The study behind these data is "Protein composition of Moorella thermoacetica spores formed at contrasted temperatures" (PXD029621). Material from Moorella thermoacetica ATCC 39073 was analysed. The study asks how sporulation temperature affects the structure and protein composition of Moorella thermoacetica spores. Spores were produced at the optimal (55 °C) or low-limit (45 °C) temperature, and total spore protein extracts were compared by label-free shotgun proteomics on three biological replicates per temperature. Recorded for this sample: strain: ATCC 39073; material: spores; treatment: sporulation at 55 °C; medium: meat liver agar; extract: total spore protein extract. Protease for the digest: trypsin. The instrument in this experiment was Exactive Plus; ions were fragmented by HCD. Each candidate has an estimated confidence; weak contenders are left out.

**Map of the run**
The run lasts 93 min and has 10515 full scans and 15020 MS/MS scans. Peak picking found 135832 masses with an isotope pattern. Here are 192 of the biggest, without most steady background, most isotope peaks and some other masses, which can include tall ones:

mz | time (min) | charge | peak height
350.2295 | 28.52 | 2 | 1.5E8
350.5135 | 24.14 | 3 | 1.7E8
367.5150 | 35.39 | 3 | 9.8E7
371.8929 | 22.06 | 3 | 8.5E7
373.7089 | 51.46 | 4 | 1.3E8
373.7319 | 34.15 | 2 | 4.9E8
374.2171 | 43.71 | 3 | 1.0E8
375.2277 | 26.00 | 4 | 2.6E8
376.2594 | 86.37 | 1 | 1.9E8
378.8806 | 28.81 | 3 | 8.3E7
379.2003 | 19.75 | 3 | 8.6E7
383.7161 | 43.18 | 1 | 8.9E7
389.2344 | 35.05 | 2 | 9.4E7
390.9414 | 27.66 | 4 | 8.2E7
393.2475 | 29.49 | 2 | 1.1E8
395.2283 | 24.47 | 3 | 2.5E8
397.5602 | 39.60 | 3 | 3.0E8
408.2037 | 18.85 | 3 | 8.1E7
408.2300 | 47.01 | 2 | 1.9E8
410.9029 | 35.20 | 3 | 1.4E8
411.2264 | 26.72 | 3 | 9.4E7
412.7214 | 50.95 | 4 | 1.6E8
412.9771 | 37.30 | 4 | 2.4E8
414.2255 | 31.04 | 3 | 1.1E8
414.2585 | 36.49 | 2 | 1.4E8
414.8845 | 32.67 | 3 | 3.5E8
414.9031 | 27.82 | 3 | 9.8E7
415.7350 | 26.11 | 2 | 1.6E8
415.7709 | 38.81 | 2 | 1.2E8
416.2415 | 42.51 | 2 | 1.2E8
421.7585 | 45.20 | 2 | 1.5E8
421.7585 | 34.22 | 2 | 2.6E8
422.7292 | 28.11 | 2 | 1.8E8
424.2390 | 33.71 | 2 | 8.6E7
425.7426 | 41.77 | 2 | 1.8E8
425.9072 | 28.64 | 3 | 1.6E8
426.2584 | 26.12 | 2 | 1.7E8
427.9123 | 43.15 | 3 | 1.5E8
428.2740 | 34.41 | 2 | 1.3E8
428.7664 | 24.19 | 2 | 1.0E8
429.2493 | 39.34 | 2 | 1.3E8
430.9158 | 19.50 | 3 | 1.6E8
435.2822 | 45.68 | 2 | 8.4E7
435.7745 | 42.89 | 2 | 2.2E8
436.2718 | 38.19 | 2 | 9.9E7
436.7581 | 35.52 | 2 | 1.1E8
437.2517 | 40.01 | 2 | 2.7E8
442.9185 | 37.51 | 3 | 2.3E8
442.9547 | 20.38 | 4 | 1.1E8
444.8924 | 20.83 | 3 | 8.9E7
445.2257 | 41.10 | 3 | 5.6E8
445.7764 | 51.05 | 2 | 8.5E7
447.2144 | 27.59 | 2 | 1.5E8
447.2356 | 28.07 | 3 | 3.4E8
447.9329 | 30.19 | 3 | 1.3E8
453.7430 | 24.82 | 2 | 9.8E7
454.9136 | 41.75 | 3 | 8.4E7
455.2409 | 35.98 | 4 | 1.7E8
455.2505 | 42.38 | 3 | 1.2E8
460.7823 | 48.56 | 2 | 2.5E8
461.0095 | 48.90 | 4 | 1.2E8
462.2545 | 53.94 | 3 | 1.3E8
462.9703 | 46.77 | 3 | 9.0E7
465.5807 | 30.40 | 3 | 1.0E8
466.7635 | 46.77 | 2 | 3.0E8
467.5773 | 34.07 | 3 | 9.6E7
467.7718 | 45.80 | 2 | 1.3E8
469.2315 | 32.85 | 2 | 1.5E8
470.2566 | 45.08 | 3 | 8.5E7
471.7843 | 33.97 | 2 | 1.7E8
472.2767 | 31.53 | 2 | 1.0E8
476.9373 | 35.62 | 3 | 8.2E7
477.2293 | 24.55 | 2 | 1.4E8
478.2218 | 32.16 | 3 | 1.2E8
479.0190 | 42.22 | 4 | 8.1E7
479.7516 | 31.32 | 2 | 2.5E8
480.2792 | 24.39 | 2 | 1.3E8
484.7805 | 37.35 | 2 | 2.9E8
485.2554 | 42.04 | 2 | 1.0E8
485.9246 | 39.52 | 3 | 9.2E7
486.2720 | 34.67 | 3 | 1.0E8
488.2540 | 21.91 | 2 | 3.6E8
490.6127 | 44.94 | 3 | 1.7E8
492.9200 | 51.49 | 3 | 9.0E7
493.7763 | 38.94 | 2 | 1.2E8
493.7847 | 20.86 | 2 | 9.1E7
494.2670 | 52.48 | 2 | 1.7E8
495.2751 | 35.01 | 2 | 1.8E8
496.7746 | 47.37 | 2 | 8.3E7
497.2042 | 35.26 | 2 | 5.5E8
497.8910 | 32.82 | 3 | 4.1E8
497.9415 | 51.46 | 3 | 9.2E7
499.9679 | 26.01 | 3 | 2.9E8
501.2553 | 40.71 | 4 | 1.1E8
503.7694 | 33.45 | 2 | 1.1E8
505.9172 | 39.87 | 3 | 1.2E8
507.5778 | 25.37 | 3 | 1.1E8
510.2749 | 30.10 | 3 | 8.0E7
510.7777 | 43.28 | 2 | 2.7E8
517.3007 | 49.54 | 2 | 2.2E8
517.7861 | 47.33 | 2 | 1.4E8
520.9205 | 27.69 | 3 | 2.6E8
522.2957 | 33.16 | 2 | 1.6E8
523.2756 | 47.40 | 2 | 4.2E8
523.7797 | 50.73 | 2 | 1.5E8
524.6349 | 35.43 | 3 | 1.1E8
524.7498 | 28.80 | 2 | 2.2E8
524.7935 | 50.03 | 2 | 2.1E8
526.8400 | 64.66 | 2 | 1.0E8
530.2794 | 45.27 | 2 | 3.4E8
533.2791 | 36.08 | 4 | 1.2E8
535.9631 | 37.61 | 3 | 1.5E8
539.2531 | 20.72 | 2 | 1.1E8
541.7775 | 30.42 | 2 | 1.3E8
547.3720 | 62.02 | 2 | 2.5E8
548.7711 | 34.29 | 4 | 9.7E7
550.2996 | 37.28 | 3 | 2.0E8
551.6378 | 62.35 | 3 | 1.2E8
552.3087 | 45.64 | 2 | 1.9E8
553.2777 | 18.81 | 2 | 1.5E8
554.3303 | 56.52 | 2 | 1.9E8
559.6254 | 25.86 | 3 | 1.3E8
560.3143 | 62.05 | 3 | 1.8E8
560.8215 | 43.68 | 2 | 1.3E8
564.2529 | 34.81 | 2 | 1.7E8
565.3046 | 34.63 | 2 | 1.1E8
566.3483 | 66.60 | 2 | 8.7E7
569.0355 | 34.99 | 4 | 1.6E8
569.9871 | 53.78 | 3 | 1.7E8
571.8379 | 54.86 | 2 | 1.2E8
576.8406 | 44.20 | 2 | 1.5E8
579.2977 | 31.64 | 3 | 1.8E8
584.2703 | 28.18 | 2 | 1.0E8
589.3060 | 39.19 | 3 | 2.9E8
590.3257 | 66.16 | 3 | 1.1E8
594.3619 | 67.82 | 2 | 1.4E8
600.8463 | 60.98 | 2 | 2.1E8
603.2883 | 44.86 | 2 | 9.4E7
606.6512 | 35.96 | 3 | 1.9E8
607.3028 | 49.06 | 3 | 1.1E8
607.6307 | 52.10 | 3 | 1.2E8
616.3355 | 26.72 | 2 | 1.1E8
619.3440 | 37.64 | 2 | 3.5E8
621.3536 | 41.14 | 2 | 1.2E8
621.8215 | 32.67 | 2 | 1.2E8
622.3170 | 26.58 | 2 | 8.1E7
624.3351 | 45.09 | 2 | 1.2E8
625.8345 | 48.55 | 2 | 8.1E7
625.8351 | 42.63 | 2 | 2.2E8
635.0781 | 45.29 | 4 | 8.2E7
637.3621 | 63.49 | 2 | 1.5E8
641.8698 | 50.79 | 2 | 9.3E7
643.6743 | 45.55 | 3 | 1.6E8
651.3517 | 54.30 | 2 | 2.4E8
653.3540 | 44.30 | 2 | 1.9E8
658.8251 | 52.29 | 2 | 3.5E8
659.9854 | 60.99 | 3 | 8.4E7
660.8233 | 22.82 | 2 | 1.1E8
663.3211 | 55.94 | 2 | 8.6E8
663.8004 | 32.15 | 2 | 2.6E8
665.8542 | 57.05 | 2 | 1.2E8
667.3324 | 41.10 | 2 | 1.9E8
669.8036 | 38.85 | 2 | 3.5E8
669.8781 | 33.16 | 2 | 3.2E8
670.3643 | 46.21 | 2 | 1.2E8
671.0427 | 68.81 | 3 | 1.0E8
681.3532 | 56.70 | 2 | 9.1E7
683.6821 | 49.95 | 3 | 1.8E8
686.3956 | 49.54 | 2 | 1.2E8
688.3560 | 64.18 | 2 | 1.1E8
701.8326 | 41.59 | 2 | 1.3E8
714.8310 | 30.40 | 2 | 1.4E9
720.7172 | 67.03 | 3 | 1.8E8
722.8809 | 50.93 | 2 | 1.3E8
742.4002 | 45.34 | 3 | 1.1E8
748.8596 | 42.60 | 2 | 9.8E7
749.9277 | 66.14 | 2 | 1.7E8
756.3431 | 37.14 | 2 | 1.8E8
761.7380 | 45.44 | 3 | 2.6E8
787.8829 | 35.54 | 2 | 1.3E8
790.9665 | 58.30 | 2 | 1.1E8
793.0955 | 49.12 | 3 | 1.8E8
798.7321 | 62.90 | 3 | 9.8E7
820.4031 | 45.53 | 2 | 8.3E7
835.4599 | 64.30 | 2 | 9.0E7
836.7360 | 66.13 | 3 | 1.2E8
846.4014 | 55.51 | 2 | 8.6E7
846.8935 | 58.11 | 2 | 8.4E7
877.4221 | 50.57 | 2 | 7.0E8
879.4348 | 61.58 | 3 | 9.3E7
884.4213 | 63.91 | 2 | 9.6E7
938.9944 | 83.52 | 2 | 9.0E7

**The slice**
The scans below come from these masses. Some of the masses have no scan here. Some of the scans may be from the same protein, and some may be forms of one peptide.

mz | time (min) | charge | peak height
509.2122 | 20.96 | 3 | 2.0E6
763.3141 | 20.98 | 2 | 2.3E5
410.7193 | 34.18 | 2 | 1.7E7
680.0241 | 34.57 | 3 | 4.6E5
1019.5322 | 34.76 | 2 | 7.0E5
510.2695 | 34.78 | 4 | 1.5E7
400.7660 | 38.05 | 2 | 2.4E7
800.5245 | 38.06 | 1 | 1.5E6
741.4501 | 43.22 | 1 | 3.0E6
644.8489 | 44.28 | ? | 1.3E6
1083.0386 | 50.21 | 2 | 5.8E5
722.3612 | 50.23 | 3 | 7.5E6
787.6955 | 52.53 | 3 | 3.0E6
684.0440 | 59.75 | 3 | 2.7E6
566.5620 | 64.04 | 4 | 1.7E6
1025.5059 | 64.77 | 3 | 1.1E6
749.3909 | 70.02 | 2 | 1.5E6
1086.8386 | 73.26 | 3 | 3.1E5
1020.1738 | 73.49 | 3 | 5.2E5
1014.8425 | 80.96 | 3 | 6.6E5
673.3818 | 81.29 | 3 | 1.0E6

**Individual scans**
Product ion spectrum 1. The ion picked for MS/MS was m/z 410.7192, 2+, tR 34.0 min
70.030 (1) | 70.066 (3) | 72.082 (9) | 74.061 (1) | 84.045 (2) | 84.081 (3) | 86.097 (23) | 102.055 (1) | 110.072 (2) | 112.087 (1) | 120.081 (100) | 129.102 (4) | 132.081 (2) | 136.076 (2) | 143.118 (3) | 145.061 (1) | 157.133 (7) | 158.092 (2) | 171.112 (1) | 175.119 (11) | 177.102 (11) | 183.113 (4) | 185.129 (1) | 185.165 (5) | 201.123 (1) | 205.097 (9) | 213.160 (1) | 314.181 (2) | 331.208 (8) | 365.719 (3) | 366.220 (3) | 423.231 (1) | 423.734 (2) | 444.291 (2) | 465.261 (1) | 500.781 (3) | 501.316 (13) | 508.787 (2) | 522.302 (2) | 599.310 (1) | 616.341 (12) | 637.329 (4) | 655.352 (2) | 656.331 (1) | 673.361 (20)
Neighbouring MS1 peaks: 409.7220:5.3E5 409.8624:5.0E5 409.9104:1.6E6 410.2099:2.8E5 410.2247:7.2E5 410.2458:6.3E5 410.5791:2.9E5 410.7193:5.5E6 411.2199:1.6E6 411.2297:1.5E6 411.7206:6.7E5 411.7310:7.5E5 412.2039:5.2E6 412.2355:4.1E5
Sequence: FGN(+0.98)GIGVR
Estimated confidence: 99%
Peak identities: 175.119 is y1; 331.208 is y3; 444.291 is y4; 501.316 is y5; 616.341 is y6; 673.361 is y7; 205.097 is b2; 158.092 is y1-NH3; 314.181 is y3-NH3; 599.310 is y6-NH3; 656.331 is y7-NH3; 177.102 is a2; 143.118 is int(GI-CO); 171.112 is int(GI); 72.082 is immonium V; 86.097 is immonium L/I; 112.087 is immonium R-NH3; 120.081 is immonium F

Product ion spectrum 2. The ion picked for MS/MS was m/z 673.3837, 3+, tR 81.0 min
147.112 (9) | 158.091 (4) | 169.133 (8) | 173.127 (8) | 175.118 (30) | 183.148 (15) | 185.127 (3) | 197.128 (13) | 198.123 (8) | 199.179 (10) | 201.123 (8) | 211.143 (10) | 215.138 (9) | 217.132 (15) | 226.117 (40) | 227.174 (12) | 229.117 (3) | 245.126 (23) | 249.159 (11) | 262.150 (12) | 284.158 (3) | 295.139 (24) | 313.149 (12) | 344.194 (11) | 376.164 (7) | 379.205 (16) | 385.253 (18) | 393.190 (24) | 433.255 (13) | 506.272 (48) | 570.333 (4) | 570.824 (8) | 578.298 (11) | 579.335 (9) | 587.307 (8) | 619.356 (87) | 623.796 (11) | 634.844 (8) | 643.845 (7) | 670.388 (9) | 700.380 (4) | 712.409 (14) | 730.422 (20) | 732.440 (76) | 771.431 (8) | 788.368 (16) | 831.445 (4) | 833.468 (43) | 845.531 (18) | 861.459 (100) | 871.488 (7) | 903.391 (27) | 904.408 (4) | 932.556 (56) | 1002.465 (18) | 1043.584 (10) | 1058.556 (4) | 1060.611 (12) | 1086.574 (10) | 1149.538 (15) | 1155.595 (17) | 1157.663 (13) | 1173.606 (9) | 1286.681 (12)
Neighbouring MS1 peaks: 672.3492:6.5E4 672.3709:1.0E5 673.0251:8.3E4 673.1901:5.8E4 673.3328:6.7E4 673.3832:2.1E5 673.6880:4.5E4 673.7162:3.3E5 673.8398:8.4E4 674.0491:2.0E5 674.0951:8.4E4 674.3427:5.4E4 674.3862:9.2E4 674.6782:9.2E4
Sequence: YIRPLSMPQSLILLMSR
Estimated confidence: 99%
Peak identities: 175.118 is y1; 262.150 is y2; 393.190 is y3; 506.272 is y4; 619.356 is y5; 732.440 is y6; 845.531 is y7; 932.556 is y8; 1060.611 is y9; 1157.663 is y10; 579.335 is y10++; 871.488 is y15++; 433.255 is b3; 217.132 is b3++; 730.422 is b6; 861.459 is b7; 1086.574 is b9; 1173.606 is b10; 587.307 is b10++; 1286.681 is b11; 643.845 is b11++; 700.380 is b12++; 158.091 is y1-NH3; 245.126 is y2-NH3; 376.164 is y3-NH3; 1043.584 is y9-NH3; 570.333 is y10-H2O++; 570.824 is y10-NH3++; 712.409 is b6-H2O; 1155.595 is b10-H2O; 578.298 is b10-H2O++; 634.844 is b11-H2O++; 249.159 is a2; 833.468 is a7; 173.127 is int(LS-CO); 183.148 is int(PL-CO); 198.123 is int(PQ-CO); 199.179 is int(LI-CO); 201.123 is int(LS); 211.143 is int(PL); 226.117 is int(PQ); 227.174 is int(LI); 295.139 is int(PQS-H2O); 313.149 is int(PQS)

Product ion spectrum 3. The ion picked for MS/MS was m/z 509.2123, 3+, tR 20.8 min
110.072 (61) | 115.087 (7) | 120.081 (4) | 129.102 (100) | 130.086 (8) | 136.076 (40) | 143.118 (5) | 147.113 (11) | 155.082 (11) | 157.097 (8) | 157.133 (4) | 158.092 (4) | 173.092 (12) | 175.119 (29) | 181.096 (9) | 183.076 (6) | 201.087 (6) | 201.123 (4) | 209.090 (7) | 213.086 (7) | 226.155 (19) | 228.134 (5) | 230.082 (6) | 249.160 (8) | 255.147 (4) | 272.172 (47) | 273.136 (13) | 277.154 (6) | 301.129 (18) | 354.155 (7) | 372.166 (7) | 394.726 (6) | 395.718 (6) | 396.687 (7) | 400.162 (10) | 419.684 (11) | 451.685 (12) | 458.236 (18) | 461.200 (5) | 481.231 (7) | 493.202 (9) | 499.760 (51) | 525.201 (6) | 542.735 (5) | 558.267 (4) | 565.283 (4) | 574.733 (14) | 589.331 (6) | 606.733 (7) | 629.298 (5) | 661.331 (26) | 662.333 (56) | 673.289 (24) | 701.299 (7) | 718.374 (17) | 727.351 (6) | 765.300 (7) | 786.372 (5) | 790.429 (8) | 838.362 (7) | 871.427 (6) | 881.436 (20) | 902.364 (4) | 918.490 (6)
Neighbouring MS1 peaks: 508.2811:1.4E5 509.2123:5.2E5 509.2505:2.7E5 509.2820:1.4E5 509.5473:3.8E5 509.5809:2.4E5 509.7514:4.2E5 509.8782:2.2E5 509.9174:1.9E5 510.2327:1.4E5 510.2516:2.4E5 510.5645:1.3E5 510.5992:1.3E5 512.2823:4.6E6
Sequence: EAIYM(+15.99)HC(+57.02)M(+15.99)PADR
Estimated confidence: 99%
Peak identities: 175.119 is y1; 181.096 is y3++; 458.236 is y4; 765.300 is y6; 902.364 is y7; 451.685 is y7++; 525.201 is y8++; 606.733 is y9++; 201.087 is b2; 158.092 is y1-NH3; 701.299 is y6-CH4SO; 838.362 is y7-CH4SO; 419.684 is y7-CH4SO++; 493.202 is y8-CH4SO++; 574.733 is y9-CH4SO++; 183.076 is b2-H2O; 372.166 is b6-H2O++; 173.092 is a2; 110.072 is immonium H; 136.076 is immonium Y

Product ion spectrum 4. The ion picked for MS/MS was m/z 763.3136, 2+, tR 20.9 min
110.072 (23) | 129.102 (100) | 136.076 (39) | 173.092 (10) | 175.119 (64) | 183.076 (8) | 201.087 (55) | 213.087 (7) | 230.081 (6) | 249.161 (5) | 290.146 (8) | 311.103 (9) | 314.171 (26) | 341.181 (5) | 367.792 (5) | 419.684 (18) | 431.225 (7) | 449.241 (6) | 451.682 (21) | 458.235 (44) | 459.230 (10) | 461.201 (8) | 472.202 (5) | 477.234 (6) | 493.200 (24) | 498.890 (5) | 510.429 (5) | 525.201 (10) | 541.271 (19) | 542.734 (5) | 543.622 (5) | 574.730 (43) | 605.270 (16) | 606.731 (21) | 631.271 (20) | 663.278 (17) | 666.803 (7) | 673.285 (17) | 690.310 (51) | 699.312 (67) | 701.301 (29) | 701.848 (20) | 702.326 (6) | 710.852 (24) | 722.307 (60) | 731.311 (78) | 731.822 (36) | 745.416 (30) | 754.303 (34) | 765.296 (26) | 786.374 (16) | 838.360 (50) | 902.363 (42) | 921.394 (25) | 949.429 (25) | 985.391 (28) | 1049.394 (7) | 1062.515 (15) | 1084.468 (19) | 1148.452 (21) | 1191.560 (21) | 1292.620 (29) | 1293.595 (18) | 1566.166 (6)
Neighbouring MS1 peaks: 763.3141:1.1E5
The same neutral mass as scan 3, in a different charge state and at about the same time. Recurring here: scan 3's b2, y1, y4, y6, y7, y7++, y8++ and y9++.
Sequence: EAIYM(+15.99)HC(+57.02)M(+15.99)PADR
Estimated confidence: 99%
Peak identities: 175.119 is y1; 290.146 is y2; 458.235 is y4; 605.270 is y5; 765.296 is y6; 902.363 is y7; 451.682 is y7++; 1049.394 is y8; 525.201 is y8++; 606.731 is y9++; 663.278 is y10++; 201.087 is b2; 314.171 is b3; 477.234 is b4; 541.271 is y5-CH4SO; 701.301 is y6-CH4SO; 838.360 is y7-CH4SO; 419.684 is y7-CH4SO++; 985.391 is y8-CH4SO; 493.200 is y8-CH4SO++; 574.730 is y9-CH4SO++; 631.271 is y10-CH4SO++; 183.076 is b2-H2O; 173.092 is a2; 449.241 is a4; 731.311 is parent-CH4SO++; 754.303 is parent-H2O++; 110.072 is immonium H; 136.076 is immonium Y

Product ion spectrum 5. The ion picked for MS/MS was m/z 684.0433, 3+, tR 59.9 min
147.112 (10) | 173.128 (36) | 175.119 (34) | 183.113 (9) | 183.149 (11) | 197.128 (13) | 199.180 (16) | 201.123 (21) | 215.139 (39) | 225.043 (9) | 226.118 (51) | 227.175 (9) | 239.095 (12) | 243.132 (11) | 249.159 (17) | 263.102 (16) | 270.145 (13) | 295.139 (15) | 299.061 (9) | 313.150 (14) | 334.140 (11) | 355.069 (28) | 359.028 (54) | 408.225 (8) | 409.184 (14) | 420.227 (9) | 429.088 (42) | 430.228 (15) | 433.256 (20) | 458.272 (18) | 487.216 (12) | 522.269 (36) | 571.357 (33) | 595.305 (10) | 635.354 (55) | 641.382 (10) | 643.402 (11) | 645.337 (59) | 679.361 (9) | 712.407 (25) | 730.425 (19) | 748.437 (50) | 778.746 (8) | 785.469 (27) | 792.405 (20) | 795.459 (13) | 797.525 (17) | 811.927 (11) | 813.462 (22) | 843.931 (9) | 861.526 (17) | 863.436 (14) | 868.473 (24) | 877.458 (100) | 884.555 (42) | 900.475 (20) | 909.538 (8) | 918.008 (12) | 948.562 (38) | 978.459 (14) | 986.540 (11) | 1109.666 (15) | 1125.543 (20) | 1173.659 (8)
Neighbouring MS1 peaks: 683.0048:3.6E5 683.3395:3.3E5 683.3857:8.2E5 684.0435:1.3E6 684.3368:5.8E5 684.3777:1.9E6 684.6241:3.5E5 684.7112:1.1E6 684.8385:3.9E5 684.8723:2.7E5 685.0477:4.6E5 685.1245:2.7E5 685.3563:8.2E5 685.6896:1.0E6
Relative to scan 2, this peptide measures about 31.98 Da heavier. The peaks in common include scan 2's b3, b6 and y1.
Sequence: YIRPLSM(+15.99)PQSLILLM(+15.99)SR
Estimated confidence: 99%
Peak identities: 175.119 is y1; 409.184 is y3; 522.269 is y4; 635.354 is y5; 748.437 is y6; 861.526 is y7; 948.562 is y8; 1173.659 is y10; 433.256 is b3; 730.425 is b6; 877.458 is b7; 595.305 is b10++; 458.272 is y4-CH4SO; 571.357 is y5-CH4SO; 797.525 is y7-CH4SO; 884.555 is y8-CH4SO; 1109.666 is y10-CH4SO; 712.407 is b6-H2O; 813.462 is b7-CH4SO; 430.228 is b7-H2O++; 249.159 is a2; 295.139 is int(PQS-H2O); 313.150 is int(PQS)

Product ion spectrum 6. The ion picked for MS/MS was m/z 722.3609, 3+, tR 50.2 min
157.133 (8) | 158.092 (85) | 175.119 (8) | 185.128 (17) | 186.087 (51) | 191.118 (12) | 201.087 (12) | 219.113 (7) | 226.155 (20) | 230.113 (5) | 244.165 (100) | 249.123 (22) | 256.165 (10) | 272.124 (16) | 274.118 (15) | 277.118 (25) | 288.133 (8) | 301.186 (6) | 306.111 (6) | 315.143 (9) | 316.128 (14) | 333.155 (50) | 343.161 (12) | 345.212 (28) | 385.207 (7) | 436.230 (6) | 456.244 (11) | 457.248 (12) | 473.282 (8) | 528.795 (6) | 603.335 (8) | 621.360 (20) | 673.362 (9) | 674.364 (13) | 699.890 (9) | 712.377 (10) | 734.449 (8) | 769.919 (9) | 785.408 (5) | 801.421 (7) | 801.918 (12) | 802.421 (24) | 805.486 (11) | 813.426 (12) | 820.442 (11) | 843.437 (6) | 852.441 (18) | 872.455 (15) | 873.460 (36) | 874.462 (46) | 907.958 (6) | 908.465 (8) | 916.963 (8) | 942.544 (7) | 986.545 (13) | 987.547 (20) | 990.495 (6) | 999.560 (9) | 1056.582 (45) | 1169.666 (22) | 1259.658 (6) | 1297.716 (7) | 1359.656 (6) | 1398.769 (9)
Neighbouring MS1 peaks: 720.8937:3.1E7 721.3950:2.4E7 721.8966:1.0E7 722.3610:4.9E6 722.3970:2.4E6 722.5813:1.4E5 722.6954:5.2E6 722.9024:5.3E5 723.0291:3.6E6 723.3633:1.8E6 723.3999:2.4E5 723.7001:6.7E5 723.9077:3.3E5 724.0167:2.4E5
Sequence: NAFETGM(+15.99)TQLGGHAIYLTPK
Estimated confidence: 99%
Peak identities: 244.165 is y2; 345.212 is y3; 621.360 is y5; 734.449 is y6; 805.486 is y7; 942.544 is y8; 999.560 is y9; 1056.582 is y10; 528.795 is y10++; 1169.666 is y11; 1297.716 is y12; 1398.769 is y13; 699.890 is y13++; 801.918 is y15++; 852.441 is y16++; 916.963 is y17++; 990.495 is y18++; 186.087 is b2; 333.155 is b3; 226.155 is y2-H2O; 769.919 is y15-CH4SO++; 820.442 is y16-CH4SO++; 843.437 is y16-H2O++; 907.958 is y17-H2O++; 315.143 is b3-H2O; 316.128 is b3-NH3; 158.092 is a2; 157.133 is int(AI-CO); 185.128 is int(AI); 191.118 is int(AF-CO); 219.113 is int(AF); 230.113 is int(TQ); 249.123 is int(FE-CO); 277.118 is int(FE); 306.111 is int(TGM(+15.99)); 802.421 is y15++ 13C; 908.465 is y17-H2O++ 13C

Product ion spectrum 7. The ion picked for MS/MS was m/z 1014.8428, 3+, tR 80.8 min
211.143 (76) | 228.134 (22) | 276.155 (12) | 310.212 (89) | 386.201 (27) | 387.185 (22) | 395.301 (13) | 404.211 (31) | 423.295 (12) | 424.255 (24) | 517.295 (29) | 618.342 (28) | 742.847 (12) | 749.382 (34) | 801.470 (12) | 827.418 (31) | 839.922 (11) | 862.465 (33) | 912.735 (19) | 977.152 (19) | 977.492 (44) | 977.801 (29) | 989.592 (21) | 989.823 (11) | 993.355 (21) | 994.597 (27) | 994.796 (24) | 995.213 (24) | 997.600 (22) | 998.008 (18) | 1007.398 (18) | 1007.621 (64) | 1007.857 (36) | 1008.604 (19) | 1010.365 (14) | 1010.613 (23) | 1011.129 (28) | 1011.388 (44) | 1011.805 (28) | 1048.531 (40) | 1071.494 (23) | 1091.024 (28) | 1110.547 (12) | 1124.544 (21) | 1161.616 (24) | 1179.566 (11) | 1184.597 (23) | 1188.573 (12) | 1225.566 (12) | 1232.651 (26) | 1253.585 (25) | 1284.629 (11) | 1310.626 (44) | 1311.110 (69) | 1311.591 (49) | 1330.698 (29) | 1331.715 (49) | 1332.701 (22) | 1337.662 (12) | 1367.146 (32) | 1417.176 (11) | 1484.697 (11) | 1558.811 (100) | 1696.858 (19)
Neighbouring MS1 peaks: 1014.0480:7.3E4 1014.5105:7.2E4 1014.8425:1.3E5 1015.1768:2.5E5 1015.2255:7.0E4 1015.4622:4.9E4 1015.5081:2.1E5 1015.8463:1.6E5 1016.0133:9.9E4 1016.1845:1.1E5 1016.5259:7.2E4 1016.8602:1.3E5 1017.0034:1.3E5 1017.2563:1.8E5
Sequence: IPVINMQC(+57.02)DLYHPTQALADIMTIQEK
Estimated confidence: 99%
Peak identities: 276.155 is y2; 404.211 is y3; 517.295 is y4; 618.342 is y5; 749.382 is y6; 862.465 is y7; 977.492 is y8; 1048.531 is y9; 1161.616 is y10; 1232.651 is y11; 1558.811 is y14; 1253.585 is y21++; 1367.146 is y23++; 211.143 is b2; 310.212 is b3; 423.295 is b4; 1071.494 is b9; 1484.697 is b12; 742.847 is b12++; 1091.024 is b19++; 386.201 is y3-H2O; 387.185 is y3-NH3; 839.922 is y15-NH3++; 1179.566 is y20-NH3++; 395.301 is a4; 228.134 is int(IN); 424.255 is int(PVIN)

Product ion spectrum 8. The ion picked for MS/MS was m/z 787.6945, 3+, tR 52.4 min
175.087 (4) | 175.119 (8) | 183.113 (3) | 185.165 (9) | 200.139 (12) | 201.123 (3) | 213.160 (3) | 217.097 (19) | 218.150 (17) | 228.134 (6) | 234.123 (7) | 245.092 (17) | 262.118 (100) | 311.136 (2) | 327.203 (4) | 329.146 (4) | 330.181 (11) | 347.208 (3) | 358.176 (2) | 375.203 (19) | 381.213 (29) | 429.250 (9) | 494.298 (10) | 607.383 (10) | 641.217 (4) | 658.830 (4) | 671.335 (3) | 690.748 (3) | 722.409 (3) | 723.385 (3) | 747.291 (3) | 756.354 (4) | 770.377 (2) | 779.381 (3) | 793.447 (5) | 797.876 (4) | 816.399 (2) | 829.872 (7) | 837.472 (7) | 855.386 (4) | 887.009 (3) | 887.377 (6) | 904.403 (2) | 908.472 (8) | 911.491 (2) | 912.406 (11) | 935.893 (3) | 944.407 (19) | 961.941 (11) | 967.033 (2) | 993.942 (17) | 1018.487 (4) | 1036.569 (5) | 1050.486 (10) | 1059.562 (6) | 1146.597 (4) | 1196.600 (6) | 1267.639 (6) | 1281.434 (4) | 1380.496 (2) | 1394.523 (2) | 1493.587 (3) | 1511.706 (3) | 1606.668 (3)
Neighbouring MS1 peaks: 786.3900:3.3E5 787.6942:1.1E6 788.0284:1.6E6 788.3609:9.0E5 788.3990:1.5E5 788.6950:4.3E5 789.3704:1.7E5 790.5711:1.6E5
Sequence: FNIVNDM(+15.99)DEAC(+57.02)KDADIIYAK
Estimated confidence: 99%
Peak identities: 218.150 is y2; 381.213 is y3; 494.298 is y4; 607.383 is y5; 722.409 is y6; 793.447 is y7; 908.472 is y8; 1036.569 is y9; 1196.600 is y10; 1267.639 is y11; 1511.706 is y13; 756.354 is y13++; 829.872 is y14++; 944.407 is y16++; 993.942 is y17++; 1050.486 is y18++; 262.118 is b2; 375.203 is b3; 200.139 is y2-H2O; 201.123 is y2-NH3; 797.876 is y14-CH4SO++; 912.406 is y16-CH4SO++; 935.893 is y16-NH3++; 961.941 is y17-CH4SO++; 1018.487 is y18-CH4SO++; 245.092 is b2-NH3; 358.176 is b3-NH3; 234.123 is a2; 347.208 is a3; 185.165 is int(IV-CO); 213.160 is int(IV); 228.134 is int(NI); 327.203 is int(NIV); 329.146 is int(VND)

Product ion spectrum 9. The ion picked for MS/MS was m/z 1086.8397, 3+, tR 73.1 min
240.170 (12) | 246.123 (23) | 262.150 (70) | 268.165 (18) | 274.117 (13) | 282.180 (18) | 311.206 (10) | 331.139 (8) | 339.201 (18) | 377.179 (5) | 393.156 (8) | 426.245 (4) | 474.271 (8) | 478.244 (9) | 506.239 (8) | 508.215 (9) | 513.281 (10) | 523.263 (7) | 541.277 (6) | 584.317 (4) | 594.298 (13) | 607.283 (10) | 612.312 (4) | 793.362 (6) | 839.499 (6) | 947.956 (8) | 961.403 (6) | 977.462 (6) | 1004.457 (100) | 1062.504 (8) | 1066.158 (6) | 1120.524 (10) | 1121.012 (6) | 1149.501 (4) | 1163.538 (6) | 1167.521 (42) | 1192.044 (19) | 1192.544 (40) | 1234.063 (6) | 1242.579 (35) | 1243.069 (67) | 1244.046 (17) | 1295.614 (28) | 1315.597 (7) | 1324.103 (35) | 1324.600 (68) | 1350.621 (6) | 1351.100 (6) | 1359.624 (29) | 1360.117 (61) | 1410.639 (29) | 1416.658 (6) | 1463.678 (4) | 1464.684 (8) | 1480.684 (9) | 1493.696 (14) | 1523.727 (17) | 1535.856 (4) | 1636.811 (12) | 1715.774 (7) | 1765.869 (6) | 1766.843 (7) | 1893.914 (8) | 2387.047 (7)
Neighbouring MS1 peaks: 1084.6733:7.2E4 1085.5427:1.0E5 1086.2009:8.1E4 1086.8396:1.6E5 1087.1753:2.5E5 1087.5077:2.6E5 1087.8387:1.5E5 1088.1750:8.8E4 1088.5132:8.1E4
Sequence: SWGPIAYTGSDTEGAELIDKYPNWVMDSR
Estimated confidence: 99%
Peak identities: 262.150 is y2; 377.179 is y3; 508.215 is y4; 607.283 is y5; 793.362 is y6; 1004.457 is y8; 1167.521 is y9; 1295.614 is y10; 1410.639 is y11; 1523.727 is y12; 1636.811 is y13; 1765.869 is y14; 1893.914 is y16; 1062.504 is y18++; 1163.538 is y20++; 1192.044 is y21++; 1242.579 is y22++; 1324.103 is y23++; 1359.624 is y24++; 1464.684 is y26++; 274.117 is b2; 331.139 is b3; 541.277 is b5; 612.312 is b6; 1149.501 is y9-H2O; 1234.063 is y22-NH3++; 1315.597 is y23-NH3++; 1350.621 is y24-H2O++; 1351.100 is y24-NH3++; 523.263 is b5-H2O; 594.298 is b6-H2O; 246.123 is a2; 513.281 is a5; 584.317 is a6; 268.165 is int(GPI); 282.180 is int(PIA); 339.201 is int(GPIA); 1192.544 is y21++ 13C; 1324.600 is y23++ 13C; 1360.117 is y24++ 13C

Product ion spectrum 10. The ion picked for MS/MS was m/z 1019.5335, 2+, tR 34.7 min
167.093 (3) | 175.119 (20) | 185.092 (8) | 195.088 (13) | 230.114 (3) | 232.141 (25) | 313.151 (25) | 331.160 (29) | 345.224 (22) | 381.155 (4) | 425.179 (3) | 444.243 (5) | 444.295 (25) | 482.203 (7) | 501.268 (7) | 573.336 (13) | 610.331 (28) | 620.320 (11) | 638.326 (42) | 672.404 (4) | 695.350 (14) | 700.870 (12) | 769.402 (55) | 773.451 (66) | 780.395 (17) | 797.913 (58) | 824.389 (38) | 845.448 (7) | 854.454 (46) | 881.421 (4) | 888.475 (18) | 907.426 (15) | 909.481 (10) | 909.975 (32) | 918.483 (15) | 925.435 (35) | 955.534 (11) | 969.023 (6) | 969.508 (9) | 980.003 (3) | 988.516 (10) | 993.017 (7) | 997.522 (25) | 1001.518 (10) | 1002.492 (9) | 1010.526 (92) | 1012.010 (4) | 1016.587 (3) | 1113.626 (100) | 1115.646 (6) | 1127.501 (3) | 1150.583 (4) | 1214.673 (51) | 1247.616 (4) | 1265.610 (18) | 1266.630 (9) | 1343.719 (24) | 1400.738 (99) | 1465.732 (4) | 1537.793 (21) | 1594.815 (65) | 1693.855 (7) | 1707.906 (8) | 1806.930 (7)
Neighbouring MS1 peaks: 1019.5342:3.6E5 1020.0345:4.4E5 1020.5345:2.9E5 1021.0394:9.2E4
Sequence: TTQIGHGETPKDTVEVLGR
Estimated confidence: 99%
Peak identities: 175.119 is y1; 232.141 is y2; 345.224 is y3; 444.295 is y4; 573.336 is y5; 672.404 is y6; 773.451 is y7; 888.475 is y8; 1016.587 is y9; 1113.626 is y10; 1214.673 is y11; 1343.719 is y12; 1400.738 is y13; 700.870 is y13++; 1537.793 is y14; 769.402 is y14++; 1594.815 is y15; 797.913 is y15++; 1707.906 is y16; 854.454 is y16++; 918.483 is y17++; 331.160 is b3; 444.243 is b4; 501.268 is b5; 638.326 is b6; 695.350 is b7; 824.389 is b8; 925.435 is b9; 1150.583 is b11; 1265.610 is b12; 1465.732 is b14; 1693.855 is b16; 1806.930 is b17; 845.448 is y16-H2O++; 909.481 is y17-H2O++; 909.975 is y17-NH3++; 185.092 is b2-H2O; 313.151 is b3-H2O; 620.320 is b6-H2O; 907.426 is b9-H2O; 1247.616 is b12-H2O; 610.331 is a6; 1010.526 is parent-H2O++; 167.093 is int(GH-CO); 195.088 is int(GH); 230.114 is int(TQ); 381.155 is int(GHGE); 425.179 is int(HGET)

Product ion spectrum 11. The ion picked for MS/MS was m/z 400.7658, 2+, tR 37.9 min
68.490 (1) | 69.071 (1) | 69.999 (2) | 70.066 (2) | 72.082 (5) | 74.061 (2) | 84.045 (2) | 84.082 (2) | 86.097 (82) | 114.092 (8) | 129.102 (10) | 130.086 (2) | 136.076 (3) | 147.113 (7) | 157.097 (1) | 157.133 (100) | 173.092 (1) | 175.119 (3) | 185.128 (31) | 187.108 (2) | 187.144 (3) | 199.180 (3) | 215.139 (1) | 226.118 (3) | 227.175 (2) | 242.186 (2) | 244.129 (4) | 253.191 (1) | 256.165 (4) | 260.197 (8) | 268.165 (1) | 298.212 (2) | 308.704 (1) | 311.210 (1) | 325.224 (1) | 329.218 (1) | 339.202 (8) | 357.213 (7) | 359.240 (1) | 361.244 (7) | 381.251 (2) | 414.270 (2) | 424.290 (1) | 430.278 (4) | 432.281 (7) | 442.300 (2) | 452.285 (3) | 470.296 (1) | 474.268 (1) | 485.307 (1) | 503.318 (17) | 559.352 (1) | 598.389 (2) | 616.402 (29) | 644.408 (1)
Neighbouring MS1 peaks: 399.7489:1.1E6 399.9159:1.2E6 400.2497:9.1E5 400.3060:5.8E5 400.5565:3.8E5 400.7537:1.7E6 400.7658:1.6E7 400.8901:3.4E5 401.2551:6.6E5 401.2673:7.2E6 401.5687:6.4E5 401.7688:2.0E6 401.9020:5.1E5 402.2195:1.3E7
Sequence: AILAATLK
Estimated confidence: 99%
Peak identities: 147.113 is y1; 260.197 is y2; 361.244 is y3; 432.281 is y4; 503.318 is y5; 616.402 is y6; 308.704 is y6++; 185.128 is b2; 298.212 is b3; 129.102 is y1-H2O; 130.086 is y1-NH3; 242.186 is y2-H2O; 414.270 is y4-H2O; 485.307 is y5-H2O; 598.389 is y6-H2O; 157.133 is a2; 173.092 is int(AT); 187.144 is int(TL-CO); 199.180 is int(IL-CO); 215.139 is int(TL); 226.118 is int(AAT-H2O); 227.175 is int(IL); 244.129 is int(AAT); 256.165 is int(LAA); 357.213 is int(LAAT); 74.061 is immonium T; 84.082 is immonium K-NH3; 86.097 is immonium L/I

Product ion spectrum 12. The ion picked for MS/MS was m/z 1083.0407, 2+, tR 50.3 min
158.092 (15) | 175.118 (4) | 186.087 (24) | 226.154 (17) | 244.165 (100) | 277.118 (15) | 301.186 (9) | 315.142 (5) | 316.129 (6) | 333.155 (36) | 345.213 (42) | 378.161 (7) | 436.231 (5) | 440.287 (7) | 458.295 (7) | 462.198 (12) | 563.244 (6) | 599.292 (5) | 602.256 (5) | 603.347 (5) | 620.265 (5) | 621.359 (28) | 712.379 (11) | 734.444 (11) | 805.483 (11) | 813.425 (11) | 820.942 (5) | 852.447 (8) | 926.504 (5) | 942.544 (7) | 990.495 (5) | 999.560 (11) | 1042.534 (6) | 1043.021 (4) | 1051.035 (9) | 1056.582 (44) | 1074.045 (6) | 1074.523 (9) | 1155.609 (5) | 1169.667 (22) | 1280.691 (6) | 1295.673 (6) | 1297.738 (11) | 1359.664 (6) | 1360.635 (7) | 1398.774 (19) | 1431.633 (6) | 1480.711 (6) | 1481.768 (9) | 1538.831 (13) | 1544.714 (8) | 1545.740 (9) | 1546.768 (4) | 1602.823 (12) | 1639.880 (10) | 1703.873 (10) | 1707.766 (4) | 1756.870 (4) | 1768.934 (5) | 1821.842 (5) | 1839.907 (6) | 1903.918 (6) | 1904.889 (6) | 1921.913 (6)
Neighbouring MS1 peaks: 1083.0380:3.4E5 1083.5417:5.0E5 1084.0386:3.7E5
The same neutral mass as scan 6, in a different charge state and at about the same time. The peaks in common include that scan's y8, y9, y10, y11, y12, y13, y16++ and y18++.
Sequence: NAFETGM(+15.99)TQLGGHAIYLTPK
Estimated confidence: 99%
Peak identities: 244.165 is y2; 345.213 is y3; 458.295 is y4; 621.359 is y5; 734.444 is y6; 805.483 is y7; 942.544 is y8; 999.560 is y9; 1056.582 is y10; 1169.667 is y11; 1297.738 is y12; 1398.774 is y13; 1602.823 is y15; 1703.873 is y16; 852.447 is y16++; 990.495 is y18++; 186.087 is b2; 333.155 is b3; 462.198 is b4; 563.244 is b5; 620.265 is b6; 1431.633 is b14; 1544.714 is b15; 1707.766 is b16; 1921.913 is b18; 226.154 is y2-H2O; 440.287 is y4-H2O; 603.347 is y5-H2O; 1280.691 is y12-NH3; 1538.831 is y15-CH4SO; 1639.880 is y16-CH4SO; 315.142 is b3-H2O; 316.129 is b3-NH3; 602.256 is b6-H2O; 1480.711 is b15-CH4SO; 1756.870 is b17-CH4SO; 1903.918 is b18-H2O; 1904.889 is b18-NH3; 158.092 is a2; 1051.035 is parent-CH4SO++; 1074.523 is parent-NH3++; 277.118 is int(FE)

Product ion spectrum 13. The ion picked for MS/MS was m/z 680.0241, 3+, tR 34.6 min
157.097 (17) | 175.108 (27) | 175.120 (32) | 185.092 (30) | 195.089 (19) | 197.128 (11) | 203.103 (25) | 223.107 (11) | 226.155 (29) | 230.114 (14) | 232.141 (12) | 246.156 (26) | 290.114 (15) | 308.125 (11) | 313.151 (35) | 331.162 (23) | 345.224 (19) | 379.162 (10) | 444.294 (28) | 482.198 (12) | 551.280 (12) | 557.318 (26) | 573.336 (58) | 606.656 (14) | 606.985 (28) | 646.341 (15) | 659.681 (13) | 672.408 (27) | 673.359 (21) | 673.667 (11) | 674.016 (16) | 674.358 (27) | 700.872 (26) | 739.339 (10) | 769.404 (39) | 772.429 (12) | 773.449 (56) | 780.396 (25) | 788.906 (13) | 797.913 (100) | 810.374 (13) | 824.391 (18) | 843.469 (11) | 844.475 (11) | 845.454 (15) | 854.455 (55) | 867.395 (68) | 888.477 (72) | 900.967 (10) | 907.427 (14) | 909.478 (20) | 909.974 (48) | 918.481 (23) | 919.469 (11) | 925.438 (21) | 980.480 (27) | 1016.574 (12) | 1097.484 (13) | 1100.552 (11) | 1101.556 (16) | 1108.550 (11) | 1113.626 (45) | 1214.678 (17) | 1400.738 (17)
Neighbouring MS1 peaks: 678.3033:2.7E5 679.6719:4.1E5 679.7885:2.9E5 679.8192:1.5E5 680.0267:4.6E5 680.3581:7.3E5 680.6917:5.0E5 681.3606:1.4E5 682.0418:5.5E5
Same neutral mass as scan 10, at another charge and at about the same time. Recurring here: scan 10's y10, y11, y13, y13++, y14++, y15++, y16++ and y17++.
Sequence: TTQIGHGETPKDTVEVLGR
Estimated confidence: 99%
Peak identities: 175.120 is y1; 232.141 is y2; 345.224 is y3; 444.294 is y4; 573.336 is y5; 672.408 is y6; 773.449 is y7; 888.477 is y8; 1016.574 is y9; 1113.626 is y10; 557.318 is y10++; 1214.678 is y11; 1400.738 is y13; 700.872 is y13++; 769.404 is y14++; 797.913 is y15++; 854.455 is y16++; 918.481 is y17++; 646.341 is y18+++; 203.103 is b2; 331.162 is b3; 824.391 is b8; 925.438 is b9; 788.906 is y15-H2O++; 845.454 is y16-H2O++; 909.478 is y17-H2O++; 909.974 is y17-NH3++; 185.092 is b2-H2O; 313.151 is b3-H2O; 907.427 is b9-H2O; 175.108 is a2; 674.016 is parent-H2O+++; 195.089 is int(GH); 226.155 is int(PK); 230.114 is int(TQ)
Likely interfering peptide: YSGALGANYTDAR [z=2] - 246.156 is y2; 308.125 is b3; 379.162 is b4; 739.339 is y6; 810.374 is y7; 867.395 is y8; 980.480 is y9

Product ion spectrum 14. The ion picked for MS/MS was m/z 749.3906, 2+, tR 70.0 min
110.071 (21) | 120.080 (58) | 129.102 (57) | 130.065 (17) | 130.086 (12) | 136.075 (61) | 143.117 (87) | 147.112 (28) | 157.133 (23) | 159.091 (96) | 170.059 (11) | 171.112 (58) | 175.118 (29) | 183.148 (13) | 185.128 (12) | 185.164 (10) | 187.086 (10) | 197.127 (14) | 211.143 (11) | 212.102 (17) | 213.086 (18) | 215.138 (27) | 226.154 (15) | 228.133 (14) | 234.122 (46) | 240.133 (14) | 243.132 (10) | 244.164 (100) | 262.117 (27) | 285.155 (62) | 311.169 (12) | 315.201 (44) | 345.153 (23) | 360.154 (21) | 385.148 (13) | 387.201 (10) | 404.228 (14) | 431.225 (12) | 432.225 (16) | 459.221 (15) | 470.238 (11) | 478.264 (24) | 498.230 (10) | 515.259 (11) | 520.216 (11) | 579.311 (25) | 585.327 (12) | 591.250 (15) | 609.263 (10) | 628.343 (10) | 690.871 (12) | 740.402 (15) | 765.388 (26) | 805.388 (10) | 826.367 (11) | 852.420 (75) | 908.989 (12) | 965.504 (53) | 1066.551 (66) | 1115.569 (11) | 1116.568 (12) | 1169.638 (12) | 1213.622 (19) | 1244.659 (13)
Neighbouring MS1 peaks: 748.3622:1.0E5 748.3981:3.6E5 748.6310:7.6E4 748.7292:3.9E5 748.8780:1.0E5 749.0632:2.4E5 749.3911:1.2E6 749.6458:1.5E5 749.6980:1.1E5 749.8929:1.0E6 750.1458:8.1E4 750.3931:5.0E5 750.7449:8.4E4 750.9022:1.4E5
Sequence: GLNFTISWTYAPK
Estimated confidence: 99%
Peak identities: 147.112 is y1; 244.164 is y2; 315.201 is y3; 478.264 is y4; 579.311 is y5; 765.388 is y6; 852.420 is y7; 965.504 is y8; 1066.551 is y9; 1213.622 is y10; 171.112 is b2; 285.155 is b3; 432.225 is b4; 129.102 is y1-H2O; 130.086 is y1-NH3; 226.154 is y2-H2O; 515.259 is b5-H2O; 628.343 is b6-H2O; 143.117 is a2; 404.228 is a4; 197.127 is int(TI-H2O); 215.138 is int(TI); 228.133 is int(LN); 234.122 is int(NF-CO); 262.117 is int(NF); 387.201 is int(ISW); 120.080 is immonium F; 136.075 is immonium Y; 159.091 is immonium W

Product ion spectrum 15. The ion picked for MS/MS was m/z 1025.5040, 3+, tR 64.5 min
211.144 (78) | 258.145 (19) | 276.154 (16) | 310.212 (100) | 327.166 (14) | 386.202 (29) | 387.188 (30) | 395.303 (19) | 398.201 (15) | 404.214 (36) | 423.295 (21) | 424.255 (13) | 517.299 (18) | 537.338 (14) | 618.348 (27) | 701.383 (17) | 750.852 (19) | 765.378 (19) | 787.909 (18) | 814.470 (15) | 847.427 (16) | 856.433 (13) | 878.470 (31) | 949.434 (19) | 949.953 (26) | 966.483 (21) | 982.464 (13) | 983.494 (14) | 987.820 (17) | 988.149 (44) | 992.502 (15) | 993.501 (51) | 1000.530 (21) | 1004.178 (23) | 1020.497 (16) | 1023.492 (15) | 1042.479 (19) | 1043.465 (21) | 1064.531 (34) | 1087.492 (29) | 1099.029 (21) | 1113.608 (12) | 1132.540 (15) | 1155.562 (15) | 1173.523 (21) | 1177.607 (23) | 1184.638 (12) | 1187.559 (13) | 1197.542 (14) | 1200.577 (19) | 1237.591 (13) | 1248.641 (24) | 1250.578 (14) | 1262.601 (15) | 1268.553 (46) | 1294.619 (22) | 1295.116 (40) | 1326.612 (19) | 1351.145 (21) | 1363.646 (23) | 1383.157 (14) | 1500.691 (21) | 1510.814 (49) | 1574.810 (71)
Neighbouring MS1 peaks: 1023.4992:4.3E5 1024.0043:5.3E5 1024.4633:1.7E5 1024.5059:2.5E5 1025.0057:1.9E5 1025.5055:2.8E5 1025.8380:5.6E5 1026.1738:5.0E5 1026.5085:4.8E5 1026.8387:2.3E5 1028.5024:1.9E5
Compared with scan 7, the neutral mass is about 31.98 Da heavier. Recurring here: scan 7's b2, b3, b4, y2, y3, y4 and y5. Moved by the same mass, divided by the ion's charge: scan 7's y23++ to 1383.157.
Sequence: IPVINM(+15.99)QC(+57.02)DLYHPTQALADIM(+15.99)TIQEK
Estimated confidence: 98%
Peak identities: 276.154 is y2; 404.214 is y3; 517.299 is y4; 618.348 is y5; 765.378 is y6; 878.470 is y7; 993.501 is y8; 1064.531 is y9; 1177.607 is y10; 1248.641 is y11; 1574.810 is y14; 787.909 is y14++; 856.433 is y15++; 1326.612 is y22++; 1383.157 is y23++; 211.144 is b2; 310.212 is b3; 423.295 is b4; 537.338 is b5; 1087.492 is b9; 1200.577 is b10; 1363.646 is b11; 1500.691 is b12; 750.852 is b12++; 949.434 is b16++; 1099.029 is b19++; 1155.562 is b20++; 258.145 is y2-H2O; 386.202 is y3-H2O; 387.188 is y3-NH3; 701.383 is y6-CH4SO; 814.470 is y7-CH4SO; 1000.530 is y9-CH4SO; 1113.608 is y10-CH4SO; 1510.814 is y14-CH4SO; 847.427 is y15-H2O++; 1187.559 is y20-NH3++; 1351.145 is y23-CH4SO++; 1023.492 is b9-CH4SO; 395.303 is a4; 1004.178 is parent-CH4SO+++; 327.166 is int(PTQ); 398.201 is int(PTQA); 424.255 is int(PVIN)

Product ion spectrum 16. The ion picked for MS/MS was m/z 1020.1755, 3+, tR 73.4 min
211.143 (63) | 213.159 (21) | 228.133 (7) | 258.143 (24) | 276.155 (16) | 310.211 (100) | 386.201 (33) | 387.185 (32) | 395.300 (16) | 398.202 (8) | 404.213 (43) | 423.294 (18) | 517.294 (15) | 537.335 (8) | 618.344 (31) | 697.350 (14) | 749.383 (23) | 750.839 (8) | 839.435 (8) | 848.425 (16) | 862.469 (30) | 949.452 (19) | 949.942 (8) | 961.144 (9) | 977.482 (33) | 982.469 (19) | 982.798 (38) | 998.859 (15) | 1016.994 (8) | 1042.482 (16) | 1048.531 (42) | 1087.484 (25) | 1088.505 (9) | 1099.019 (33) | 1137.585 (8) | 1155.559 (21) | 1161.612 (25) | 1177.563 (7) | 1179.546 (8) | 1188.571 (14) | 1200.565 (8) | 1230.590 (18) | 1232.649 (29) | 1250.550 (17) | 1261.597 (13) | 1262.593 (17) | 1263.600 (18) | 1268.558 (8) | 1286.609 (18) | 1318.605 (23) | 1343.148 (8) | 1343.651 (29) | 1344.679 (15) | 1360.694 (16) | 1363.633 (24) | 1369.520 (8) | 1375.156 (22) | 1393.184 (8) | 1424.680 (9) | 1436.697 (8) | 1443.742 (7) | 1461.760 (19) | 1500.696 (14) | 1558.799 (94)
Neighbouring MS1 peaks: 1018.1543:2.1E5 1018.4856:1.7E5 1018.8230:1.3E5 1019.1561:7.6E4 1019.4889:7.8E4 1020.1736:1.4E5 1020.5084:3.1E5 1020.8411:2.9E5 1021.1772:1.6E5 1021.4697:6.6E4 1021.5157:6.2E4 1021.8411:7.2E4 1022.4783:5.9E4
Compared with scan 15, this peptide measures about 15.99 Da lighter. The peaks in common include that scan's b12++, b16++, b19++, b20++, y2, y3, y4 and y5. Shifted by that mass: that scan's y6 to 749.383, y7 to 862.469, y9 to 1048.531, y10 to 1161.612, y11 to 1232.649.
Sequence: IPVINM(+15.99)QC(+57.02)DLYHPTQALADIMTIQEK
Estimated confidence: 95%
Peak identities: 276.155 is y2; 404.213 is y3; 517.294 is y4; 618.344 is y5; 749.383 is y6; 862.469 is y7; 977.482 is y8; 1048.531 is y9; 1161.612 is y10; 1232.649 is y11; 1360.694 is y12; 1461.760 is y13; 1558.799 is y14; 848.425 is y15++; 1261.597 is y21++; 1318.605 is y22++; 1375.156 is y23++; 1424.680 is y24++; 982.469 is y25+++; 211.143 is b2; 310.211 is b3; 423.294 is b4; 537.335 is b5; 1087.484 is b9; 1200.565 is b10; 1363.633 is b11; 1500.696 is b12; 750.839 is b12++; 949.452 is b16++; 1099.019 is b19++; 1155.559 is b20++; 258.143 is y2-H2O; 386.201 is y3-H2O; 387.185 is y3-NH3; 1443.742 is y13-H2O; 839.435 is y15-H2O++; 1179.546 is y20-NH3++; 1286.609 is y22-CH4SO++; 1343.148 is y23-CH4SO++; 1436.697 is b12-CH4SO; 1262.593 is b22-H2O++; 395.300 is a4; 213.159 is int(VI); 228.133 is int(IN); 398.202 is int(PTQA); 982.798 is y25+++ 13C

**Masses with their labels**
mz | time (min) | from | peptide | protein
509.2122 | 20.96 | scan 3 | EAIYM(+15.99)HC(+57.02)M(+15.99)PADR | Ornithine carbamoyltransferase (Q2RGZ7)
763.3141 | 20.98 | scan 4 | EAIYM(+15.99)HC(+57.02)M(+15.99)PADR | Ornithine carbamoyltransferase (Q2RGZ7)
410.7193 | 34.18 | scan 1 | FGN(+0.98)GIGVR | Ornithine carbamoyltransferase (Q2RGZ7)
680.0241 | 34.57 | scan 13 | TTQIGHGETPKDTVEVLGR | Ornithine carbamoyltransferase (Q2RGZ7)
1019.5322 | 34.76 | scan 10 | TTQIGHGETPKDTVEVLGR | Ornithine carbamoyltransferase (Q2RGZ7)
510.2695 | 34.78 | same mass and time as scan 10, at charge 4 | TTQIGHGETPKDTVEVLGR | Ornithine carbamoyltransferase (Q2RGZ7)
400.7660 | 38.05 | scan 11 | AILAATLK | Ornithine carbamoyltransferase (Q2RGZ7)
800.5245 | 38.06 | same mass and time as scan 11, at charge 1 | AILAATLK | Ornithine carbamoyltransferase (Q2RGZ7)
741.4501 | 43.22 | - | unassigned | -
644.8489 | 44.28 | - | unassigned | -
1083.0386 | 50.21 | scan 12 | NAFETGM(+15.99)TQLGGHAIYLTPK | Ornithine carbamoyltransferase (Q2RGZ7)
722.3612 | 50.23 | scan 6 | NAFETGM(+15.99)TQLGGHAIYLTPK | Ornithine carbamoyltransferase (Q2RGZ7)
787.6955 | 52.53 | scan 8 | FNIVNDM(+15.99)DEAC(+57.02)KDADIIYAK | Ornithine carbamoyltransferase (Q2RGZ7)
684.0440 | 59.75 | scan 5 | YIRPLSM(+15.99)PQSLILLM(+15.99)SR | Ornithine carbamoyltransferase (Q2RGZ7)
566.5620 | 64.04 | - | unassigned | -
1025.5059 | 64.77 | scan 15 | IPVINM(+15.99)QC(+57.02)DLYHPTQALADIM(+15.99)TIQEK | Ornithine carbamoyltransferase (Q2RGZ7)
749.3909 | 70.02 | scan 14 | GLNFTISWTYAPK | Ornithine carbamoyltransferase (Q2RGZ7)
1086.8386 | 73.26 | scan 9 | SWGPIAYTGSDTEGAELIDKYPNWVMDSR | Ornithine carbamoyltransferase (Q2RGZ7)
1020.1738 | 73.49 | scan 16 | IPVINM(+15.99)QC(+57.02)DLYHPTQALADIMTIQEK | Ornithine carbamoyltransferase (Q2RGZ7)
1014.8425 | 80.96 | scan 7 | IPVINMQC(+57.02)DLYHPTQALADIMTIQEK | Ornithine carbamoyltransferase (Q2RGZ7)
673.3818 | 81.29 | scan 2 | YIRPLSMPQSLILLMSR | Ornithine carbamoyltransferase (Q2RGZ7)

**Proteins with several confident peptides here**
- Scans 1, 2, 3, 4, 5, 6, 7, 8, 9, 10, 11, 12, 13, 14, 15 and 16: 10 peptides of Ornithine carbamoyltransferase (Moth_1996, Q2RGZ7). These scans cover residues 62-108, 128-153, 160-189, 223-271, 279-290 and 319-326 of its 326 residues.